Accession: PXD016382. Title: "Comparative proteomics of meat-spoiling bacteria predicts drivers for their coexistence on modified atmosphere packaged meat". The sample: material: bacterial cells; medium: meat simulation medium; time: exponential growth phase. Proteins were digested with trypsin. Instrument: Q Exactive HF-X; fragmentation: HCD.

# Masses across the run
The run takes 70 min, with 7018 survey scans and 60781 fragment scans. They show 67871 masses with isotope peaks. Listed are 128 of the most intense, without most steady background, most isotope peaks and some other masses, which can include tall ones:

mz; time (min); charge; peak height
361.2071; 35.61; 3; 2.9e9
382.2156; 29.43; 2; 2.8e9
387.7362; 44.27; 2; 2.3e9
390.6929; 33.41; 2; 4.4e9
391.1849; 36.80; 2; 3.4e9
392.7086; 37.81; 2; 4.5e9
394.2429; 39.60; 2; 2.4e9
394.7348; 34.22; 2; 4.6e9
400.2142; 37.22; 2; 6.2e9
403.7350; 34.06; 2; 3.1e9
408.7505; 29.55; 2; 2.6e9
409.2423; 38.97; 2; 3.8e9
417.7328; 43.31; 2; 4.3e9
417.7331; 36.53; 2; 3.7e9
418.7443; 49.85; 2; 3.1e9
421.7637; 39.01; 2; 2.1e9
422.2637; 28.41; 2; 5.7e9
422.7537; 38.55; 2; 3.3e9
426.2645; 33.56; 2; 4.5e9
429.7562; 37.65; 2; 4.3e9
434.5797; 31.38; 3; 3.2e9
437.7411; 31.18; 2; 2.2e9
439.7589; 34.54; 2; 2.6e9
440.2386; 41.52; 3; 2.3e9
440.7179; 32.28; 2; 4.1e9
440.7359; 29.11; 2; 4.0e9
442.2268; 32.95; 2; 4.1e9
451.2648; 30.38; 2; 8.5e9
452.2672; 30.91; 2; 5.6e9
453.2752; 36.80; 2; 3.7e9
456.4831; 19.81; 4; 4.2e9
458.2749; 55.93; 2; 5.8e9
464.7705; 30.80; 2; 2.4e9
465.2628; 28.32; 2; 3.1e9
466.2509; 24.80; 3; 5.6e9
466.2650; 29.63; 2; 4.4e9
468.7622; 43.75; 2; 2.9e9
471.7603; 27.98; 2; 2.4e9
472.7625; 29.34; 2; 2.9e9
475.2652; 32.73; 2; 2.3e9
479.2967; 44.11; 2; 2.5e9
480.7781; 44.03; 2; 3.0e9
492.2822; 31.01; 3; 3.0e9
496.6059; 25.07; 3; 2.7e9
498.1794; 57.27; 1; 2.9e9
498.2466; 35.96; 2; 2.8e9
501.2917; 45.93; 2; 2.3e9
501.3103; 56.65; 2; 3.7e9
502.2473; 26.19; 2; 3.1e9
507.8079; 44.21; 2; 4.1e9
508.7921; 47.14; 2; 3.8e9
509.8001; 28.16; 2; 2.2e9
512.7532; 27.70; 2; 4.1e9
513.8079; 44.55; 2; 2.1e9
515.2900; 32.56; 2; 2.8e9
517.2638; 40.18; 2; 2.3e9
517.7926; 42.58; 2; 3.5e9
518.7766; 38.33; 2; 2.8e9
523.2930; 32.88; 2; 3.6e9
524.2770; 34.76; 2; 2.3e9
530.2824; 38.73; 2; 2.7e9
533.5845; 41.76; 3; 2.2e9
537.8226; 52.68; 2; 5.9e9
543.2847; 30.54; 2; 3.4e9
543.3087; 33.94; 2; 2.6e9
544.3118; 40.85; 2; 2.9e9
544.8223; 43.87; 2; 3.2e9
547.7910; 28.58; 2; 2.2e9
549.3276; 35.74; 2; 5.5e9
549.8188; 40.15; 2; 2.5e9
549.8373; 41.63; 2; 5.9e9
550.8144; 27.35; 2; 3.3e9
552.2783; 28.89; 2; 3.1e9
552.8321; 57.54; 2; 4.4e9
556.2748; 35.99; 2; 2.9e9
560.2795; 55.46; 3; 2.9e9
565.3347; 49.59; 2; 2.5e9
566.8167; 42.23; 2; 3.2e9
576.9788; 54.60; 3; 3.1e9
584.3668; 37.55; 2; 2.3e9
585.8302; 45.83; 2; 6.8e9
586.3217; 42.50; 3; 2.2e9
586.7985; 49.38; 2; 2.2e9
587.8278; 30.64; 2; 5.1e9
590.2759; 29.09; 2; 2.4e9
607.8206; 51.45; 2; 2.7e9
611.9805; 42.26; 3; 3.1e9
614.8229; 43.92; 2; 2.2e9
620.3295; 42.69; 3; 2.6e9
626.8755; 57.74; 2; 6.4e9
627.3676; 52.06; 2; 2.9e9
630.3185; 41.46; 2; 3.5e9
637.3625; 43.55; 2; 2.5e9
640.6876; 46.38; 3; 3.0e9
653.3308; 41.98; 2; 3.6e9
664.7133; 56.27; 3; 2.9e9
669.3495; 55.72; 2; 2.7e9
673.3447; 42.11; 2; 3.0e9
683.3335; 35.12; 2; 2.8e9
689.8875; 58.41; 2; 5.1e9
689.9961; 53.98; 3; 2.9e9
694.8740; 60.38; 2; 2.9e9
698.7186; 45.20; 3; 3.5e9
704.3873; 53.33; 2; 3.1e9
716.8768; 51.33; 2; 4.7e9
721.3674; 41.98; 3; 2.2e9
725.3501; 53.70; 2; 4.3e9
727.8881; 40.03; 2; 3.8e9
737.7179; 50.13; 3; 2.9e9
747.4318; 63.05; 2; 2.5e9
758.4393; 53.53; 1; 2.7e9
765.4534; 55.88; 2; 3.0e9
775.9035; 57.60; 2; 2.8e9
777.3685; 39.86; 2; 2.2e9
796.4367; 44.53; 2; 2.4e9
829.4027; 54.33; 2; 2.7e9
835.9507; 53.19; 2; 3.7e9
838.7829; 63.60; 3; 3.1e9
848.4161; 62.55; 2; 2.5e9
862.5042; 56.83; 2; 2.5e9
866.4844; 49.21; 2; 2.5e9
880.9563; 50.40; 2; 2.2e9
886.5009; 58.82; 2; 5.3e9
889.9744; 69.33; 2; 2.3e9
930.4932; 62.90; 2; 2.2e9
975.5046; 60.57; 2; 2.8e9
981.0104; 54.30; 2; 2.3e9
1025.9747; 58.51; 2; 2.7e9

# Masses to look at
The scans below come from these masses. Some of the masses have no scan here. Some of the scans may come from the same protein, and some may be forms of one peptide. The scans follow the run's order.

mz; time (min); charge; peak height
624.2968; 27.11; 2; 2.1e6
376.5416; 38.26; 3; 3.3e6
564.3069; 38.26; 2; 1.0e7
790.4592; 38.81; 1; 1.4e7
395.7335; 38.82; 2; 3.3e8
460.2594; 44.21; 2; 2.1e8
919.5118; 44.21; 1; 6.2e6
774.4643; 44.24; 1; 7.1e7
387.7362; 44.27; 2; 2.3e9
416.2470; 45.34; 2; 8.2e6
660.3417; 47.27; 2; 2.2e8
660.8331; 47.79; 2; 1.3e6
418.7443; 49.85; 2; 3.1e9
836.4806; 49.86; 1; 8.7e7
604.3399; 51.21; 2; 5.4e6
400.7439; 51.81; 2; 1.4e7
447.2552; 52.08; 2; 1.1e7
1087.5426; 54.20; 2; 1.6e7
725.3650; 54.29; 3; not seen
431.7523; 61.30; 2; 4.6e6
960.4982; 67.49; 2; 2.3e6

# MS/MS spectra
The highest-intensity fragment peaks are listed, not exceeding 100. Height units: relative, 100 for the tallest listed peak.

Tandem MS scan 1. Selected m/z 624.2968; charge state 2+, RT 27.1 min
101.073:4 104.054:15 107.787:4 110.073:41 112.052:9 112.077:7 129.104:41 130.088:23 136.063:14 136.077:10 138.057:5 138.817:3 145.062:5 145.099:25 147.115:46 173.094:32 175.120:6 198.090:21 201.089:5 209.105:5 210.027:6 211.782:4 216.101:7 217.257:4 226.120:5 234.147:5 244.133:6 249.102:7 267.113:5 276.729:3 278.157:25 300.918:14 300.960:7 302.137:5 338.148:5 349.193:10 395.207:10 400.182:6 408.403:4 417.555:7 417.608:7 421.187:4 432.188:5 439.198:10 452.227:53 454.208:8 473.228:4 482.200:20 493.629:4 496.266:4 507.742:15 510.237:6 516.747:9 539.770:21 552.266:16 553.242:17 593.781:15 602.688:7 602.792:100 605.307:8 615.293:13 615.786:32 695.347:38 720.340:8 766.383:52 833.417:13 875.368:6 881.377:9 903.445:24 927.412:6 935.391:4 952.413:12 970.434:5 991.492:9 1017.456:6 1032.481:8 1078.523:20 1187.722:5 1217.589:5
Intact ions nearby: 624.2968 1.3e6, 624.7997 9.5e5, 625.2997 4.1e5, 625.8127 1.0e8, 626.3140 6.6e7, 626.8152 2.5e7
Call: (carb)-TAEHAASSTAMK - 0.90
Source protein: ATP synthase gamma chain (atpG, A0AB35FXB7)
Interpreted peaks:
452.227	y9 2+
766.383	y8
147.115	y1
110.073	imm(H)
129.104	y1-H2O
695.347	y7
615.786	p-NH3 2+
173.094	internal-TA
145.099	internal-TA-CO
278.157	y2
903.445	y9
130.088	y1-NH3
198.090	b2-H2O
482.200	b4
553.242	b5
552.266	y11 2+
507.742	y10-H2O 2+
104.054	imm(M)
615.293	p-H2O 2+
952.413	b10-H2O
349.193	y3
516.747	y10 2+
881.377	b9-H2O
1032.481	y10
454.208	a4
216.101	b2
249.102	internal-EH-H2O
970.434	b10
145.062	b1
267.113	internal-EH
209.105	internal-HA
338.148	internal-AEH
201.089	internal-AE

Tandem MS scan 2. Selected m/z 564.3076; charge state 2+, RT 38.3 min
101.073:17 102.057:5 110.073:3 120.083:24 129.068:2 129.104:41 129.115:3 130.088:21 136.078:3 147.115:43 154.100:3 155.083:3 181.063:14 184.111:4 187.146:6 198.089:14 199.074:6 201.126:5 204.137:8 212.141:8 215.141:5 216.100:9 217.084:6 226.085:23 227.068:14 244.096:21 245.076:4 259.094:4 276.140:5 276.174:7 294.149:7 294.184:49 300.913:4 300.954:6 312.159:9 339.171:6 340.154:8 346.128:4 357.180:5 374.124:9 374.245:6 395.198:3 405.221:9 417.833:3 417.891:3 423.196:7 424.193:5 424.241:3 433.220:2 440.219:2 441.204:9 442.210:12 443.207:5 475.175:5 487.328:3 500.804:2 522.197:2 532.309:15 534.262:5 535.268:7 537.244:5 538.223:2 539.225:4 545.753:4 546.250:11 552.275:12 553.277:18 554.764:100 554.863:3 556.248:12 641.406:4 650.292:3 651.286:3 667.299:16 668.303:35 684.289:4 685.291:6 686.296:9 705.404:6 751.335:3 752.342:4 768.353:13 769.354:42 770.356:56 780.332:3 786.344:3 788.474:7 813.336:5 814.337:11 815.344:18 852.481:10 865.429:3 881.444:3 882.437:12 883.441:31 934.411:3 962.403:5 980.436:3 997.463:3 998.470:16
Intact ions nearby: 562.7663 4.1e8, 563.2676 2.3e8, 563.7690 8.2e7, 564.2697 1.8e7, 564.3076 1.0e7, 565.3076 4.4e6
Call: M(ox)KFAM(ox)IGLGK - 0.90
Source protein: Decarboxylating 6-phosphogluconate dehydrogenase (gnd, A0AB35G114)
Interpreted peaks:
147.115	y1
129.104	y1-H2O
120.083	imm(F)
130.088	y1-NH3
532.309	p-CH4SO 2+
852.481	y8
204.137	y2
212.141	b2-CH4SO
788.474	y8-CH4SO
374.245	y4
705.404	y7
276.140	b2
641.406	y7-CH4SO
487.328	y5
Probable second peptide in the scan: QDLTDEEFK (2+, m/z 562.77): b2 244.096, y2 294.184, b3 357.180, y4 552.275, y5 667.299, y6 768.353

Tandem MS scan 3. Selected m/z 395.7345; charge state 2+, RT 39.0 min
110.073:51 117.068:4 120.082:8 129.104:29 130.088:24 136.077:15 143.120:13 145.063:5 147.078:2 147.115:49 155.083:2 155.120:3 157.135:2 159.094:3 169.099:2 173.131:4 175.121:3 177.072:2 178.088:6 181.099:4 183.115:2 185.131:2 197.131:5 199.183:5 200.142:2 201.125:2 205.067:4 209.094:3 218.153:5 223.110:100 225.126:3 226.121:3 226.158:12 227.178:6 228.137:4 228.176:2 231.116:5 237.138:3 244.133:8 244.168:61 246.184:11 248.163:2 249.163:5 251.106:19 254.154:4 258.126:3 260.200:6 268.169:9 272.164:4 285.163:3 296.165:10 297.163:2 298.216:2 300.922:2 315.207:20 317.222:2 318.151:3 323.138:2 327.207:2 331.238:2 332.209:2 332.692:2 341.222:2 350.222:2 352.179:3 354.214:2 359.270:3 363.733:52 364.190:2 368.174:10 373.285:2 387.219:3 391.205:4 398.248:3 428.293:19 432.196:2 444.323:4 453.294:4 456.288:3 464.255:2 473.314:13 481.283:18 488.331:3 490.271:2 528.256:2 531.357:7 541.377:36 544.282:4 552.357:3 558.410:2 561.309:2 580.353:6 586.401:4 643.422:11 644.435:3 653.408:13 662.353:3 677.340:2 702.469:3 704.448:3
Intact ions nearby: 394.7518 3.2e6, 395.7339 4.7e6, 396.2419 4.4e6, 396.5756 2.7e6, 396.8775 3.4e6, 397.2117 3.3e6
Call: M(ox)GLNLVK - 0.99
Source protein: Decarboxylating 6-phosphogluconate dehydrogenase (gnd, A0AB35G114)
Interpreted peaks:
363.733	p-CH4SO 2+
147.115	y1
129.104	y1-H2O
130.088	y1-NH3
481.283	b5-CH4SO
473.314	y4
246.184	y2
643.422	y6
580.353	b6-CH4SO
586.401	y5
205.067	b2
254.154	b3-CH4SO
359.270	y3
456.288	y4-NH3
318.151	b3
387.219	p-NH3 2+
177.072	a2
528.256	b5-NH3
432.196	b4
Probable second peptide in the scan: SYILAPK (2+, m/z 396.24): y2 244.168, b2 251.106, y3 315.207, b3 364.190, y4 428.293, y5 541.377

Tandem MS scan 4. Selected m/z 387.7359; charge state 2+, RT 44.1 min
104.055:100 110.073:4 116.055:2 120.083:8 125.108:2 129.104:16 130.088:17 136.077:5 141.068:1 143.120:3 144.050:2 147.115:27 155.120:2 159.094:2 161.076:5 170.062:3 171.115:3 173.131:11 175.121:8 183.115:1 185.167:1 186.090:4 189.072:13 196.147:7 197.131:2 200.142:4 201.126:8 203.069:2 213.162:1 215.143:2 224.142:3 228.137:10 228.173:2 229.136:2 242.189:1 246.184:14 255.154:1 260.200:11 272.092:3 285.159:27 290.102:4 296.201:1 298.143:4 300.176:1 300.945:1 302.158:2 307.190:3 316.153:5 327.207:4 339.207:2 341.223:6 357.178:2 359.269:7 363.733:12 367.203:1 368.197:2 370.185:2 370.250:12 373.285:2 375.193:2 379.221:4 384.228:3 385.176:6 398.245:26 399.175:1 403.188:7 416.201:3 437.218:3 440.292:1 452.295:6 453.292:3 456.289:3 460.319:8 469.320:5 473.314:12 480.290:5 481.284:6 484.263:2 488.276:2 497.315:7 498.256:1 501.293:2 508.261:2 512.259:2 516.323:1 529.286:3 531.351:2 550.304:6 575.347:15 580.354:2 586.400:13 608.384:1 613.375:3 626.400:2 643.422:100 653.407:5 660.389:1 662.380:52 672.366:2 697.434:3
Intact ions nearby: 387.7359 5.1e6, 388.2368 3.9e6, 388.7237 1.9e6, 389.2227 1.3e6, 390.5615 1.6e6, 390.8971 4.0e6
Relative to scan 3, this peptide measures about 16.00 Da lighter. Shared peaks include that scan's y1, y2, y3, y4, y5 and y6. Moved by the same mass: scan 3's b2 to 189.072, b3 to 302.158, b4 to 416.201.
Call: MGLNLVK - 0.99
Source protein: Decarboxylating 6-phosphogluconate dehydrogenase (gnd, A0AB35G114)
Interpreted peaks:
104.055	imm(M)
643.422	y6
147.115	y1
285.159	internal-GLN
398.245	internal-GLNL
130.088	y1-NH3
129.104	y1-H2O
246.184	y2
189.072	b2
586.400	y5
473.314	y4
228.137	internal-LN
359.269	y3
341.223	internal-LNL
161.076	a2
379.221	p-NH3 2+
327.207	internal-NLV
200.142	internal-LN-CO
416.201	b4
143.120	internal-GL-CO
171.115	internal-GL
456.289	y4-NH3
529.286	b5
512.259	b5-NH3
626.400	y6-NH3
302.158	b3
501.293	a5
228.173	y2-H2O
213.162	internal-LV
440.292	internal-LNLV
399.175	b4-NH3
185.167	internal-LV-CO

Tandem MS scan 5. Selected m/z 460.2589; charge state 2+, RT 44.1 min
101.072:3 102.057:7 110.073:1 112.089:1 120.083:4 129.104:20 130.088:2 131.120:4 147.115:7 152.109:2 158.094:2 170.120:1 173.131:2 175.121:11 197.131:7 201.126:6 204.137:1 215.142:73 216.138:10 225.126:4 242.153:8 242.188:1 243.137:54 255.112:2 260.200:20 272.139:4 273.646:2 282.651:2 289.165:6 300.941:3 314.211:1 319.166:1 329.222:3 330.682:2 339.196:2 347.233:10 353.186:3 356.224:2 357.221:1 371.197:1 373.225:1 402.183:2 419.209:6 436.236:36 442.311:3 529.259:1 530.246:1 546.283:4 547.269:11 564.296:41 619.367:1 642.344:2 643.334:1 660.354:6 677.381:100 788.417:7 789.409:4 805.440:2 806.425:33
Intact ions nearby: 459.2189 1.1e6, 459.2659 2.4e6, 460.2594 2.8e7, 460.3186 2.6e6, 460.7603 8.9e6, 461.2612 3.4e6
Call: LELQFNR - 0.99
Source protein: ATP synthase gamma chain (atpG, A0AB35FXB7)
Interpreted peaks:
677.381	y5
215.142	a2
243.137	b2
564.296	y4
436.236	y3
806.425	y6
175.121	y1
547.269	y4-NH3
242.153	internal-LQ
788.417	y6-H2O
102.057	imm(E)
289.165	y2
660.354	y5-NH3
419.209	y3-NH3
225.126	b2-H2O
546.283	y4-H2O
272.139	y2-NH3
120.083	imm(F)
101.072	imm(Q)
353.186	internal-ELQ-H2O
339.196	y5 2+
356.224	b3
158.094	y1-NH3
282.651	y4 2+
330.682	y5-NH3 2+
112.089	imm(R-NH3)
371.197	internal-ELQ

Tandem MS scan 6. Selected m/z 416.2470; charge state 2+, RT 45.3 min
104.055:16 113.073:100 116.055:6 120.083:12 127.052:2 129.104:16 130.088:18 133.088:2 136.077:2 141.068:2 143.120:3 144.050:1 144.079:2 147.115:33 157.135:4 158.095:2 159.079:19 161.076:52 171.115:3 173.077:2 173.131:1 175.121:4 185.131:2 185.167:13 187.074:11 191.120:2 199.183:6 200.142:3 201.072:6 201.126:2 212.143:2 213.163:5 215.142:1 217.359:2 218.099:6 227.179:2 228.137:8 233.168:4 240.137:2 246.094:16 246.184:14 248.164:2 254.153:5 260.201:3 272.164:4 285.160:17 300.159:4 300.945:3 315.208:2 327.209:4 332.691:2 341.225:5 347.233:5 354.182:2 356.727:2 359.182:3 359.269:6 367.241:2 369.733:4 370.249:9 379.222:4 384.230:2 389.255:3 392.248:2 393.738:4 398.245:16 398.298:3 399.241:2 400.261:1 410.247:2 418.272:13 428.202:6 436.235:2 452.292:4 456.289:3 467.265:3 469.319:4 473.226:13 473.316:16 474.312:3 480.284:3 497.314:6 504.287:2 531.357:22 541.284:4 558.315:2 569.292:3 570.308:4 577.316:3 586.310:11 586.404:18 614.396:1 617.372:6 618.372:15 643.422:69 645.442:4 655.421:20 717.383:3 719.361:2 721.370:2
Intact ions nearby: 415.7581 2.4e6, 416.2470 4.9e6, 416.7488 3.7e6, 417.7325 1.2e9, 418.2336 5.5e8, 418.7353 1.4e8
Relative to scan 4, the neutral mass is about 57.02 Da heavier. The peaks in common include that scan's y1, y2, y3, y4, y5 and y6. Moved by the same mass: scan 4's b2 to 246.094, b3 to 359.182, b4 to 473.226, b5 to 586.310.
Call: (cam)-MGLNLVK - 0.85
Source protein: Decarboxylating 6-phosphogluconate dehydrogenase (gnd, A0AB35G114)
Interpreted peaks:
643.422	y6
161.076	a1
147.115	y1
130.088	y1-NH3
586.404	y5
285.160	internal-GLN
104.055	imm(M)
473.316	y4
398.245	internal-GLNL
246.094	b2
129.104	y1-H2O
246.184	y2
473.226	b4
586.310	b5
359.269	y3
218.099	a2
341.225	internal-LNL
327.209	internal-NLV
456.289	y4-NH3
359.182	b3
558.315	a5

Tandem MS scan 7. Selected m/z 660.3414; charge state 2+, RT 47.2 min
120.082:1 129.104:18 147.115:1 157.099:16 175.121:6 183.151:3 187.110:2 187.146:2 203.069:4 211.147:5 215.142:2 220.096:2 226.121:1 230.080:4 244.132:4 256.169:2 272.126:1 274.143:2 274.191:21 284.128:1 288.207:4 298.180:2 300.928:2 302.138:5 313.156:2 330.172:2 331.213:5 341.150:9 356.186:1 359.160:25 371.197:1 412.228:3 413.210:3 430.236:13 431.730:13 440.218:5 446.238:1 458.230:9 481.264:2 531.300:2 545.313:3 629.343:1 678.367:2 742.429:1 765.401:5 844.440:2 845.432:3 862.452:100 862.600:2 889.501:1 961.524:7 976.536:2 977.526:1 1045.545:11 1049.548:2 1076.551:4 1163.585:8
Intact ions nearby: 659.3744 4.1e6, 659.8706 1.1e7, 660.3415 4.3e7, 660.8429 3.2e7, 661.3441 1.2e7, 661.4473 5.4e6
Call: GVSDVPSFNEIR - 0.99
Source protein: ATP synthase gamma chain (atpG, A0AB35FXB7)
Interpreted peaks:
862.452	y7
359.160	b4
129.104	a2
157.099	b2
431.730	y7 2+
430.236	a5
341.150	b4-H2O
458.230	b5
1163.585	y10
961.524	y8
175.121	y1
765.401	y6
440.218	b5-H2O
302.138	internal-VSD
203.069	internal-SD
288.207	y2
1076.551	y9
244.132	b3
845.432	y7-NH3
678.367	y5
187.110	internal-VS
531.300	y4
481.264	y8 2+
844.440	y7-H2O
284.128	internal-VSD-H2O
226.121	b3-H2O
120.082	imm(F)

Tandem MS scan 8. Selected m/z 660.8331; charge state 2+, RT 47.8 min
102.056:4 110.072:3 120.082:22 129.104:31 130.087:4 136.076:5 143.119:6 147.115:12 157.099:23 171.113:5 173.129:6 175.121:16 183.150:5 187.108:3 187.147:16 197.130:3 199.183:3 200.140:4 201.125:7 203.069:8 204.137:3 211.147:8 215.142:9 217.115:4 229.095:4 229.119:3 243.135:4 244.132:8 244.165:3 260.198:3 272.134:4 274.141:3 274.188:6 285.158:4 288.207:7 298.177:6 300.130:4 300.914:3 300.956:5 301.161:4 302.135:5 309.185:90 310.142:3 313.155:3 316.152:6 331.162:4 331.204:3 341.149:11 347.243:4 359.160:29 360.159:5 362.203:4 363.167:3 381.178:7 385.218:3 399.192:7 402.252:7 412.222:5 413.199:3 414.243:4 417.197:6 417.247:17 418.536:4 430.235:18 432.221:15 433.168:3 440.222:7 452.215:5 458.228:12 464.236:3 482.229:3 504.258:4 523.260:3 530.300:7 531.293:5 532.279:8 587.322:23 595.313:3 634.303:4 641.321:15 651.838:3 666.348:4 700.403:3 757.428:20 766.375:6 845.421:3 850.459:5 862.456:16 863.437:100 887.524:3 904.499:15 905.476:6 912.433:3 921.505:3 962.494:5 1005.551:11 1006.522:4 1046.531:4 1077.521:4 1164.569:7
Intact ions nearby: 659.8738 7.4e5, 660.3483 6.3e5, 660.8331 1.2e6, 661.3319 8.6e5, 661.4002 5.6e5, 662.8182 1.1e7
Relative to scan 7, this peptide measures about 0.98 Da heavier. Recurring here: scan 7's b2, b3, b4, b5, y1 and y2. Shifted by that mass, divided by the ion's charge: that scan's y4 to 532.279, y6 to 766.375, y7 to 863.437, y7 2+ to 432.221, y8 to 962.494.
Call: GVSDVPSFN(deam)EIR - 0.98
Source protein: ATP synthase gamma chain (atpG, A0AB35FXB7)
Interpreted peaks:
863.437	y7
129.104	a2
359.160	b4
157.099	b2
120.082	imm(F)
430.235	a5
417.247	y3
175.121	y1
432.221	y7 2+
458.228	b5
341.149	b4-H2O
244.132	b3
532.279	y4
399.192	internal-SDVP
288.207	y2
440.222	b5-H2O
1164.569	y10
766.375	y6
302.135	internal-VSD
962.494	y8
1077.521	y9
102.056	imm(E)
651.838	p-H2O 2+
845.421	y7-H2O

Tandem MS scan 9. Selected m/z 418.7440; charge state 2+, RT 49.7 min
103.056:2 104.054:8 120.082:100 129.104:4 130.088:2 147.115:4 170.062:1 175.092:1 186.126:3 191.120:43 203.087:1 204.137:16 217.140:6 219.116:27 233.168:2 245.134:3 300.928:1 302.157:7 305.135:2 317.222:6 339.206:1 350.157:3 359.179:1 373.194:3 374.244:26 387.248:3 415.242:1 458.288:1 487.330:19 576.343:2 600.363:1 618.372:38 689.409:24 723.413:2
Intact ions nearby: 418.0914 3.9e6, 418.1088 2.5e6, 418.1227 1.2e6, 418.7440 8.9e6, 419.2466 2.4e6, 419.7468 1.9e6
Compared with scan 2, this peptide measures about 291.13 Da lighter. Shared peaks include scan 2's y1, y2, y4 and y5.
Call: FAMIGLGK - 0.99
Source protein: Decarboxylating 6-phosphogluconate dehydrogenase (gnd, A0AB35G114)
Interpreted peaks:
120.082	imm(F)
191.120	a2
618.372	y6
219.116	b2
374.244	y4
689.409	y7
487.330	y5
204.137	y2
104.054	imm(M)
302.157	internal-MIG
317.222	y3
217.140	internal-MI-CO
147.115	y1
129.104	y1-H2O
186.126	y2-H2O
350.157	b3
245.134	internal-MI
373.194	internal-AMIG
130.088	y1-NH3
203.087	internal-AM
415.242	internal-MIGL
175.092	internal-AM-CO

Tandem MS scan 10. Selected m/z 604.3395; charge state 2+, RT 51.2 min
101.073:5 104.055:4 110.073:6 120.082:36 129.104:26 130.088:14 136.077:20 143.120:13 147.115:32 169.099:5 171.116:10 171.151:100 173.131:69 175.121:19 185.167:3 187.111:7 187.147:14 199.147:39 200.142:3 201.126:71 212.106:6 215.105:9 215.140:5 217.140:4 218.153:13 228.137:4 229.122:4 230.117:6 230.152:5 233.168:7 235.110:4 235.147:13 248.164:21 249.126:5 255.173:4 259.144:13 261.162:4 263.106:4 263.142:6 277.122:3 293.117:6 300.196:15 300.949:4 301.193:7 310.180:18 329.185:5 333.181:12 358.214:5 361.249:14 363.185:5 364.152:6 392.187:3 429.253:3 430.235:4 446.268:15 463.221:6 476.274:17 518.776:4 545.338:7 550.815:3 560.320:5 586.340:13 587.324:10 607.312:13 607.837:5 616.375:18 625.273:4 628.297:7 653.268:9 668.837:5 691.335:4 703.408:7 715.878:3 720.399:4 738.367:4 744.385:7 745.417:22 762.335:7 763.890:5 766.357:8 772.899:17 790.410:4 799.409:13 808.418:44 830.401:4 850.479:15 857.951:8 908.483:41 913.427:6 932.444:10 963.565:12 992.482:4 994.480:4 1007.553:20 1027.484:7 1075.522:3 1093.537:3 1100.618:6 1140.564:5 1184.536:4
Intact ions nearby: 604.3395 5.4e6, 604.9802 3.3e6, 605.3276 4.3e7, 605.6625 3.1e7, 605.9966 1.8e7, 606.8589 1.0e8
Call: SLVYEAVLDAK - 0.99
Source protein: ATP synthase gamma chain (atpG, A0AB35FXB7)
Interpreted peaks:
201.126	b2
173.131	a2
908.483	y8
147.115	y1
129.104	y1-H2O
745.417	y7
1007.553	y9
136.077	imm(Y)
616.375	y6
300.196	b3
446.268	y4
130.088	y1-NH3
218.153	y2
333.181	y3
545.338	y5
463.221	internal-VYEA
364.152	internal-YEA
392.187	internal-VYE
200.142	y2-H2O

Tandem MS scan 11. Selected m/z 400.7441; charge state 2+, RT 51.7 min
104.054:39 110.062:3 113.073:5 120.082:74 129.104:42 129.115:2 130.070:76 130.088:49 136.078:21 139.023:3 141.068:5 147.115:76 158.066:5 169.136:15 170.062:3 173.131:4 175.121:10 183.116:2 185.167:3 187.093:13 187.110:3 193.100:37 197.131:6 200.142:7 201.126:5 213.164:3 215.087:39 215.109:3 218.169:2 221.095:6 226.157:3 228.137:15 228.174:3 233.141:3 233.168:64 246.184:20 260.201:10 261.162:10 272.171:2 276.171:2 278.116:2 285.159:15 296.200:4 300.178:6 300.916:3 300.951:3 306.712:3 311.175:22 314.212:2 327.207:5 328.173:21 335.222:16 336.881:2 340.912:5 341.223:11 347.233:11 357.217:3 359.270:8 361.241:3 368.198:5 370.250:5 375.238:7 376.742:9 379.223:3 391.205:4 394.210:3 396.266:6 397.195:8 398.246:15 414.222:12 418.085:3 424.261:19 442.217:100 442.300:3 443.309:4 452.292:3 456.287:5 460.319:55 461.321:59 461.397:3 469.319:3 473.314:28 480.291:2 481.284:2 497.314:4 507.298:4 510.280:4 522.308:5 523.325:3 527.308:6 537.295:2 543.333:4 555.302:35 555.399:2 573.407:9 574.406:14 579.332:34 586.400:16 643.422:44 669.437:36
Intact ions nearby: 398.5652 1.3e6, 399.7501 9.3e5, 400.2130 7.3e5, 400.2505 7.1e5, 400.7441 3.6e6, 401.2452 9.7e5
Compared with scan 4, the neutral mass is about 26.02 Da heavier. Shared peaks include scan 4's y1, y2, y3, y4, y5 and y6. Shifted by that mass: scan 4's b2 to 215.087, b3 to 328.173, b4 to 442.217, b5 to 555.302.
Call: (+26)-MGLNLVK - 0.90
Source protein: Decarboxylating 6-phosphogluconate dehydrogenase (gnd, A0AB35G114)
Interpreted peaks:
442.217	b4
130.070	a1
147.115	y1
130.088	y1-NH3
643.422	y6
129.104	y1-H2O
104.054	imm(M)
215.087	b2
555.302	b5
473.314	y4
328.173	b3
246.184	y2
586.400	y5
398.246	internal-GLNL
228.137	internal-LN
285.159	internal-GLN
187.093	a2
414.222	a4
341.223	internal-LNL
359.270	y3
200.142	internal-LN-CO
300.178	a3
527.308	a5
158.066	b1
327.207	internal-NLV
456.287	y4-NH3
185.167	internal-LV-CO
213.164	internal-LV
228.174	y2-H2O
537.295	b5-H2O

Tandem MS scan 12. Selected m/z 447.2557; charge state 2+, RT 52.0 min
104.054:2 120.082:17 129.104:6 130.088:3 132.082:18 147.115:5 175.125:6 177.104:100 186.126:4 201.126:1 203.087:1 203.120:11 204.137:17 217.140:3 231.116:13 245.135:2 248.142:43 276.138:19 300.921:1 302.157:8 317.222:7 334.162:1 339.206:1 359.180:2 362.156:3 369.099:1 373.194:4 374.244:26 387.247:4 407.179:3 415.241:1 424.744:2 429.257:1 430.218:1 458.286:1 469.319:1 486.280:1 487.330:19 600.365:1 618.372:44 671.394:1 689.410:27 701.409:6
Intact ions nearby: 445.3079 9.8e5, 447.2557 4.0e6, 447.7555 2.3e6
Against scan 9, this peptide measures about 57.02 Da heavier. The peaks in common include that scan's y1, y2, y3, y4, y5, y6 and y7. Shifted by that mass: that scan's b2 to 276.138, b3 to 407.179.
Call: (cam)-FAMIGLGK - 0.85
Source protein: Decarboxylating 6-phosphogluconate dehydrogenase (gnd, A0AB35G114)
Interpreted peaks:
177.104	a1
618.372	y6
248.142	a2
689.410	y7
374.244	y4
487.330	y5
276.138	b2
120.082	imm(F)
204.137	y2
302.157	internal-MIG
317.222	y3
129.104	y1-H2O
147.115	y1
186.126	y2-H2O
373.194	internal-AMIG
407.179	b3
217.140	internal-MI-CO
130.088	y1-NH3
104.054	imm(M)
245.135	internal-MI
203.087	internal-AM
415.241	internal-MIGL

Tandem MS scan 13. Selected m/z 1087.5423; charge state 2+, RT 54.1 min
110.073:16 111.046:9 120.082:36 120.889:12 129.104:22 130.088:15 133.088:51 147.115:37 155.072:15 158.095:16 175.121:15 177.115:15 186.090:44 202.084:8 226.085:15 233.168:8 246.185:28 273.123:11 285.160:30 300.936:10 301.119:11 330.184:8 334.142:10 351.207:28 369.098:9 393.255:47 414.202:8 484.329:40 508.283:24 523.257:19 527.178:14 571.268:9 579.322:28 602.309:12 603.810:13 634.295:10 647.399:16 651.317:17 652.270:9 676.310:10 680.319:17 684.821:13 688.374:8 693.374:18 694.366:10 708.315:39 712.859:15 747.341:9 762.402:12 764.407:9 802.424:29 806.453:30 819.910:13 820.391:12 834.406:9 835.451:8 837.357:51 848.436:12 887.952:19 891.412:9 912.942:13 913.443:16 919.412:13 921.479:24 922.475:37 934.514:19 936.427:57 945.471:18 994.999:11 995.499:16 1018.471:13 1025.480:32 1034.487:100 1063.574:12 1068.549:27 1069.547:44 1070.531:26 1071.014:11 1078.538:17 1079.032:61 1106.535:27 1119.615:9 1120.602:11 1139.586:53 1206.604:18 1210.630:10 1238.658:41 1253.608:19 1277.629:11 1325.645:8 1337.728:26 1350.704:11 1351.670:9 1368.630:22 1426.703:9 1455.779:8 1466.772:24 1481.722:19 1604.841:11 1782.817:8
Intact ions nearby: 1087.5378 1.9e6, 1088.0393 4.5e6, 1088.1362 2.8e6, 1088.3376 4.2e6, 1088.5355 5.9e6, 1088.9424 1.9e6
Call: NAVDNGHEVVAFDLNADFVK - 0.99
Source protein: Decarboxylating 6-phosphogluconate dehydrogenase (gnd, A0AB35G114)
Interpreted peaks:
1079.032	p-NH3 2+
936.427	b9
1139.586	y10
837.357	b8
393.255	y3
186.090	b2
1238.658	y11
708.315	b7
147.115	y1
120.082	imm(F)
806.453	y7
285.160	b3
802.424	y14 2+
246.185	y2
579.322	y5
1106.535	b11
1068.549	y9
1337.728	y12
921.479	y8
508.283	y4
1466.772	y13
129.104	y1-H2O
1368.630	b13
1481.722	b14
887.952	y16 2+
1253.608	b12
945.471	y17 2+
1078.538	p-H2O 2+
680.319	a7
995.499	y18 2+ iso1
110.073	imm(H)
158.095	a2
130.088	y1-NH3
1018.471	b10-NH3
684.821	b13 2+
301.119	internal-NAD
994.999	y18 2+
676.310	b13-NH3 2+
334.142	internal-AFD
891.412	b17 2+
414.202	internal-DLNA

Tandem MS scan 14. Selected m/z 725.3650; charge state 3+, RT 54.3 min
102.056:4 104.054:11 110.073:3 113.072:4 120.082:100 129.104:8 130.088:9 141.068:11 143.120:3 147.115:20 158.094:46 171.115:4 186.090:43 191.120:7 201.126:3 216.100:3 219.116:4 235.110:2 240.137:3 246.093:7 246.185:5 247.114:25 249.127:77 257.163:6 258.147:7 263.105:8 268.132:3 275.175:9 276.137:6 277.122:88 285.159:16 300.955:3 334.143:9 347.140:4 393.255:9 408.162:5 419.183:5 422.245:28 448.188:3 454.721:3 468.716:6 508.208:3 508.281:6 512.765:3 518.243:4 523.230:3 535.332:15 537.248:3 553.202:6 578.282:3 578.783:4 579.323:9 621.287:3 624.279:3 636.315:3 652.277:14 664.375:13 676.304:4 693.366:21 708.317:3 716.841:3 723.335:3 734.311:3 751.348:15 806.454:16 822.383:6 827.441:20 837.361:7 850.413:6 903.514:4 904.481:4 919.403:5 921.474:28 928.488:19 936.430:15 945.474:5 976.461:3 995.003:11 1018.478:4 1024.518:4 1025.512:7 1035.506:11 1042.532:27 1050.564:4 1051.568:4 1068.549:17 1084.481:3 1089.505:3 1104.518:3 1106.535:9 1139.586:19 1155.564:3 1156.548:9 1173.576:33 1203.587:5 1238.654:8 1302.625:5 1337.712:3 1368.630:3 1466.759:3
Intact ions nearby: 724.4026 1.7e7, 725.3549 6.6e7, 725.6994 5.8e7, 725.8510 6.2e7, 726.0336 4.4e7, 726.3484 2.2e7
Same neutral mass as scan 13, at another charge and at about the same time. Shared peaks include scan 13's y8, y9, y10, y11, y12, y13, y17 2+ and y18 2+.
Call: NAVDNGHEVVAFDLNADFVK - 0.99
Source protein: Decarboxylating 6-phosphogluconate dehydrogenase (gnd, A0AB35G114)
Interpreted peaks:
120.082	imm(F)
158.094	a2
186.090	b2
921.474	y8
693.366	y6
147.115	y1
1139.586	y10
1068.549	y9
285.159	b3
806.454	y7
936.430	b9
1035.506	b10
995.003	y18 2+
579.323	y5
393.255	y3
334.143	internal-AFD
130.088	y1-NH3
1106.535	b11
1238.654	y11
129.104	y1-H2O
263.105	internal-FD
191.120	internal-AF-CO
837.361	b8
508.281	y4
468.716	b9 2+
257.163	a3
246.185	y2
419.183	b8 2+
945.474	y17 2+
919.403	b9-NH3
102.056	imm(E)
676.304	b13-NH3 2+
1018.478	b10-NH3
219.116	internal-AF
171.115	internal-AV
1089.505	b11-NH3
110.073	imm(H)
268.132	b3-NH3
143.120	internal-AV-CO
708.317	b7
448.188	internal-NADF
1337.712	y12
1368.630	b13
1466.759	y13
235.110	internal-FD-CO
Probable second peptide in the scan: FEMNTYEIFQK (2+, m/z 725.35): y2 275.175, b2 277.122, b3 408.162, y3 422.245, y4 535.332, y5 664.375, y6 827.441, y7 928.488, y8 1042.532, y9 1173.576, y10 1302.625

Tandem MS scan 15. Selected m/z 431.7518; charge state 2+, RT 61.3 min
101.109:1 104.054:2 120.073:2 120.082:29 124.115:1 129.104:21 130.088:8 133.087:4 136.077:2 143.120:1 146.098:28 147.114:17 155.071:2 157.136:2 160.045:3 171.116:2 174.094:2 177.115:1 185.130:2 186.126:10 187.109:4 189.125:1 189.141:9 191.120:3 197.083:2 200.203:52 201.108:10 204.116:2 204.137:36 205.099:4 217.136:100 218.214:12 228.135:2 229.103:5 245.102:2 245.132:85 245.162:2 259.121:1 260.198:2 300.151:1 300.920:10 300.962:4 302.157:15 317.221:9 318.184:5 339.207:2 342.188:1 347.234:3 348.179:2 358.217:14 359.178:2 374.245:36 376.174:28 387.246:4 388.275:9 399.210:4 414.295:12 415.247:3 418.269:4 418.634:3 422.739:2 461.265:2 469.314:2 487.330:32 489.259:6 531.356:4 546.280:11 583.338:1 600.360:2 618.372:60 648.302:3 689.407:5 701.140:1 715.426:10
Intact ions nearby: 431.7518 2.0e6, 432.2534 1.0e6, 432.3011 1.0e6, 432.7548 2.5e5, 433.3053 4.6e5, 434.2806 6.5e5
Against scan 9, the neutral mass is about 26.02 Da heavier. Shared peaks include scan 9's y1, y2, y3, y4, y5, y6 and y7. Moved by the same mass: scan 9's b2 to 245.132, b3 to 376.174.
Call: (+26)-FAMIGLGK - 0.85
Source protein: Decarboxylating 6-phosphogluconate dehydrogenase (gnd, A0AB35G114)
Interpreted peaks:
217.136	a2
245.132	b2
618.372	y6
374.245	y4
204.137	y2
487.330	y5
120.082	imm(F)
146.098	a1
376.174	b3
129.104	y1-H2O
147.114	y1
302.157	internal-MIG
546.280	b5
186.126	y2-H2O
317.221	y3
130.088	y1-NH3
489.259	b4
689.407	y7
187.109	y2-NH3
348.179	a3
104.054	imm(M)
228.135	internal-GLG
174.094	b1
461.265	a4
171.116	internal-IG
143.120	internal-IG-CO
101.109	imm(K)

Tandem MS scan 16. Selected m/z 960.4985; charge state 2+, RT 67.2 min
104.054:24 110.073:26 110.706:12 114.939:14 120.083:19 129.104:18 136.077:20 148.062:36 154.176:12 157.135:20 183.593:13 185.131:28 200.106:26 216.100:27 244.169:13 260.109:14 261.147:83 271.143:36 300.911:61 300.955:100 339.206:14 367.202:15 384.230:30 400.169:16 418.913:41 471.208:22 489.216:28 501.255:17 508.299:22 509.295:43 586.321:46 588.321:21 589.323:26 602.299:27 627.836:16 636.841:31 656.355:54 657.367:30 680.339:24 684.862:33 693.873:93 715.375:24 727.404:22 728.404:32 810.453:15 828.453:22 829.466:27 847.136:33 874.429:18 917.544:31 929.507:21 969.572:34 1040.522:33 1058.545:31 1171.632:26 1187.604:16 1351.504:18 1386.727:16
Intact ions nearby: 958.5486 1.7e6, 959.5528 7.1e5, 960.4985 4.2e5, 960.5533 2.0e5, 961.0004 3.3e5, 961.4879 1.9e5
Call: QAAITTEITEITGGMAALE - 0.99
Source protein: ATP synthase gamma chain (atpG, A0AB35FXB7)
Interpreted peaks:
261.147	y2
586.321	b6
271.143	b3
148.062	y1
1040.522	b10-H2O
1058.545	b10
384.230	b4
216.100	internal-TGG
1171.632	b11
200.106	b2
715.375	b7
104.054	imm(M)
828.453	b8
929.507	b9
1187.604	y12-H2O
1386.727	b14
367.202	b4-NH3
810.453	b8-H2O
260.109	internal-GMA

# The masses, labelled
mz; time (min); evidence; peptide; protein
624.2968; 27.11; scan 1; (carb)-TAEHAASSTAMK; atpG
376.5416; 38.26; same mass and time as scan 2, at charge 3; M(ox)KFAM(ox)IGLGK; gnd
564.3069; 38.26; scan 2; M(ox)KFAM(ox)IGLGK; gnd
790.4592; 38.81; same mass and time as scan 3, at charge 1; M(ox)GLNLVK; gnd
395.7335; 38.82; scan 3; M(ox)GLNLVK; gnd
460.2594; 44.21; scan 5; LELQFNR; atpG
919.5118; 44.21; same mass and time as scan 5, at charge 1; LELQFNR; atpG
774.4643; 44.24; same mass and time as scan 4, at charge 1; MGLNLVK; gnd
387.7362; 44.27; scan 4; MGLNLVK; gnd
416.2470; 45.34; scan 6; (cam)-MGLNLVK; gnd
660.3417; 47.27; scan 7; GVSDVPSFNEIR; atpG
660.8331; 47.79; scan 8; GVSDVPSFN(deam)EIR; atpG
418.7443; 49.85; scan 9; FAMIGLGK; gnd
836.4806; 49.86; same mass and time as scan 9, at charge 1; FAMIGLGK; gnd
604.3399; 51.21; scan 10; SLVYEAVLDAK; atpG
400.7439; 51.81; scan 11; (+26)-MGLNLVK; gnd
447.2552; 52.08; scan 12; (cam)-FAMIGLGK; gnd
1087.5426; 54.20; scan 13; NAVDNGHEVVAFDLNADFVK; gnd
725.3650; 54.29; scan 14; NAVDNGHEVVAFDLNADFVK; gnd
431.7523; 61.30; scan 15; (+26)-FAMIGLGK; gnd
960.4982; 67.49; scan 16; QAAITTEITEITGGMAALE; atpG

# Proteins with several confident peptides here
- Scans 1, 5, 7, 8, 10 and 16: 5 peptides of ATP synthase gamma chain (atpG, A0AB35FXB7). These scans cover residues 144-155, 240-262, 275-281 and 284-302 of its 302 residues.
- Scans 2, 3, 4, 6, 9, 11, 12, 13, 14 and 15: 4 peptides of Decarboxylating 6-phosphogluconate dehydrogenase (gnd, A0AB35G114). These scans cover residues 1-37 of its 302 residues.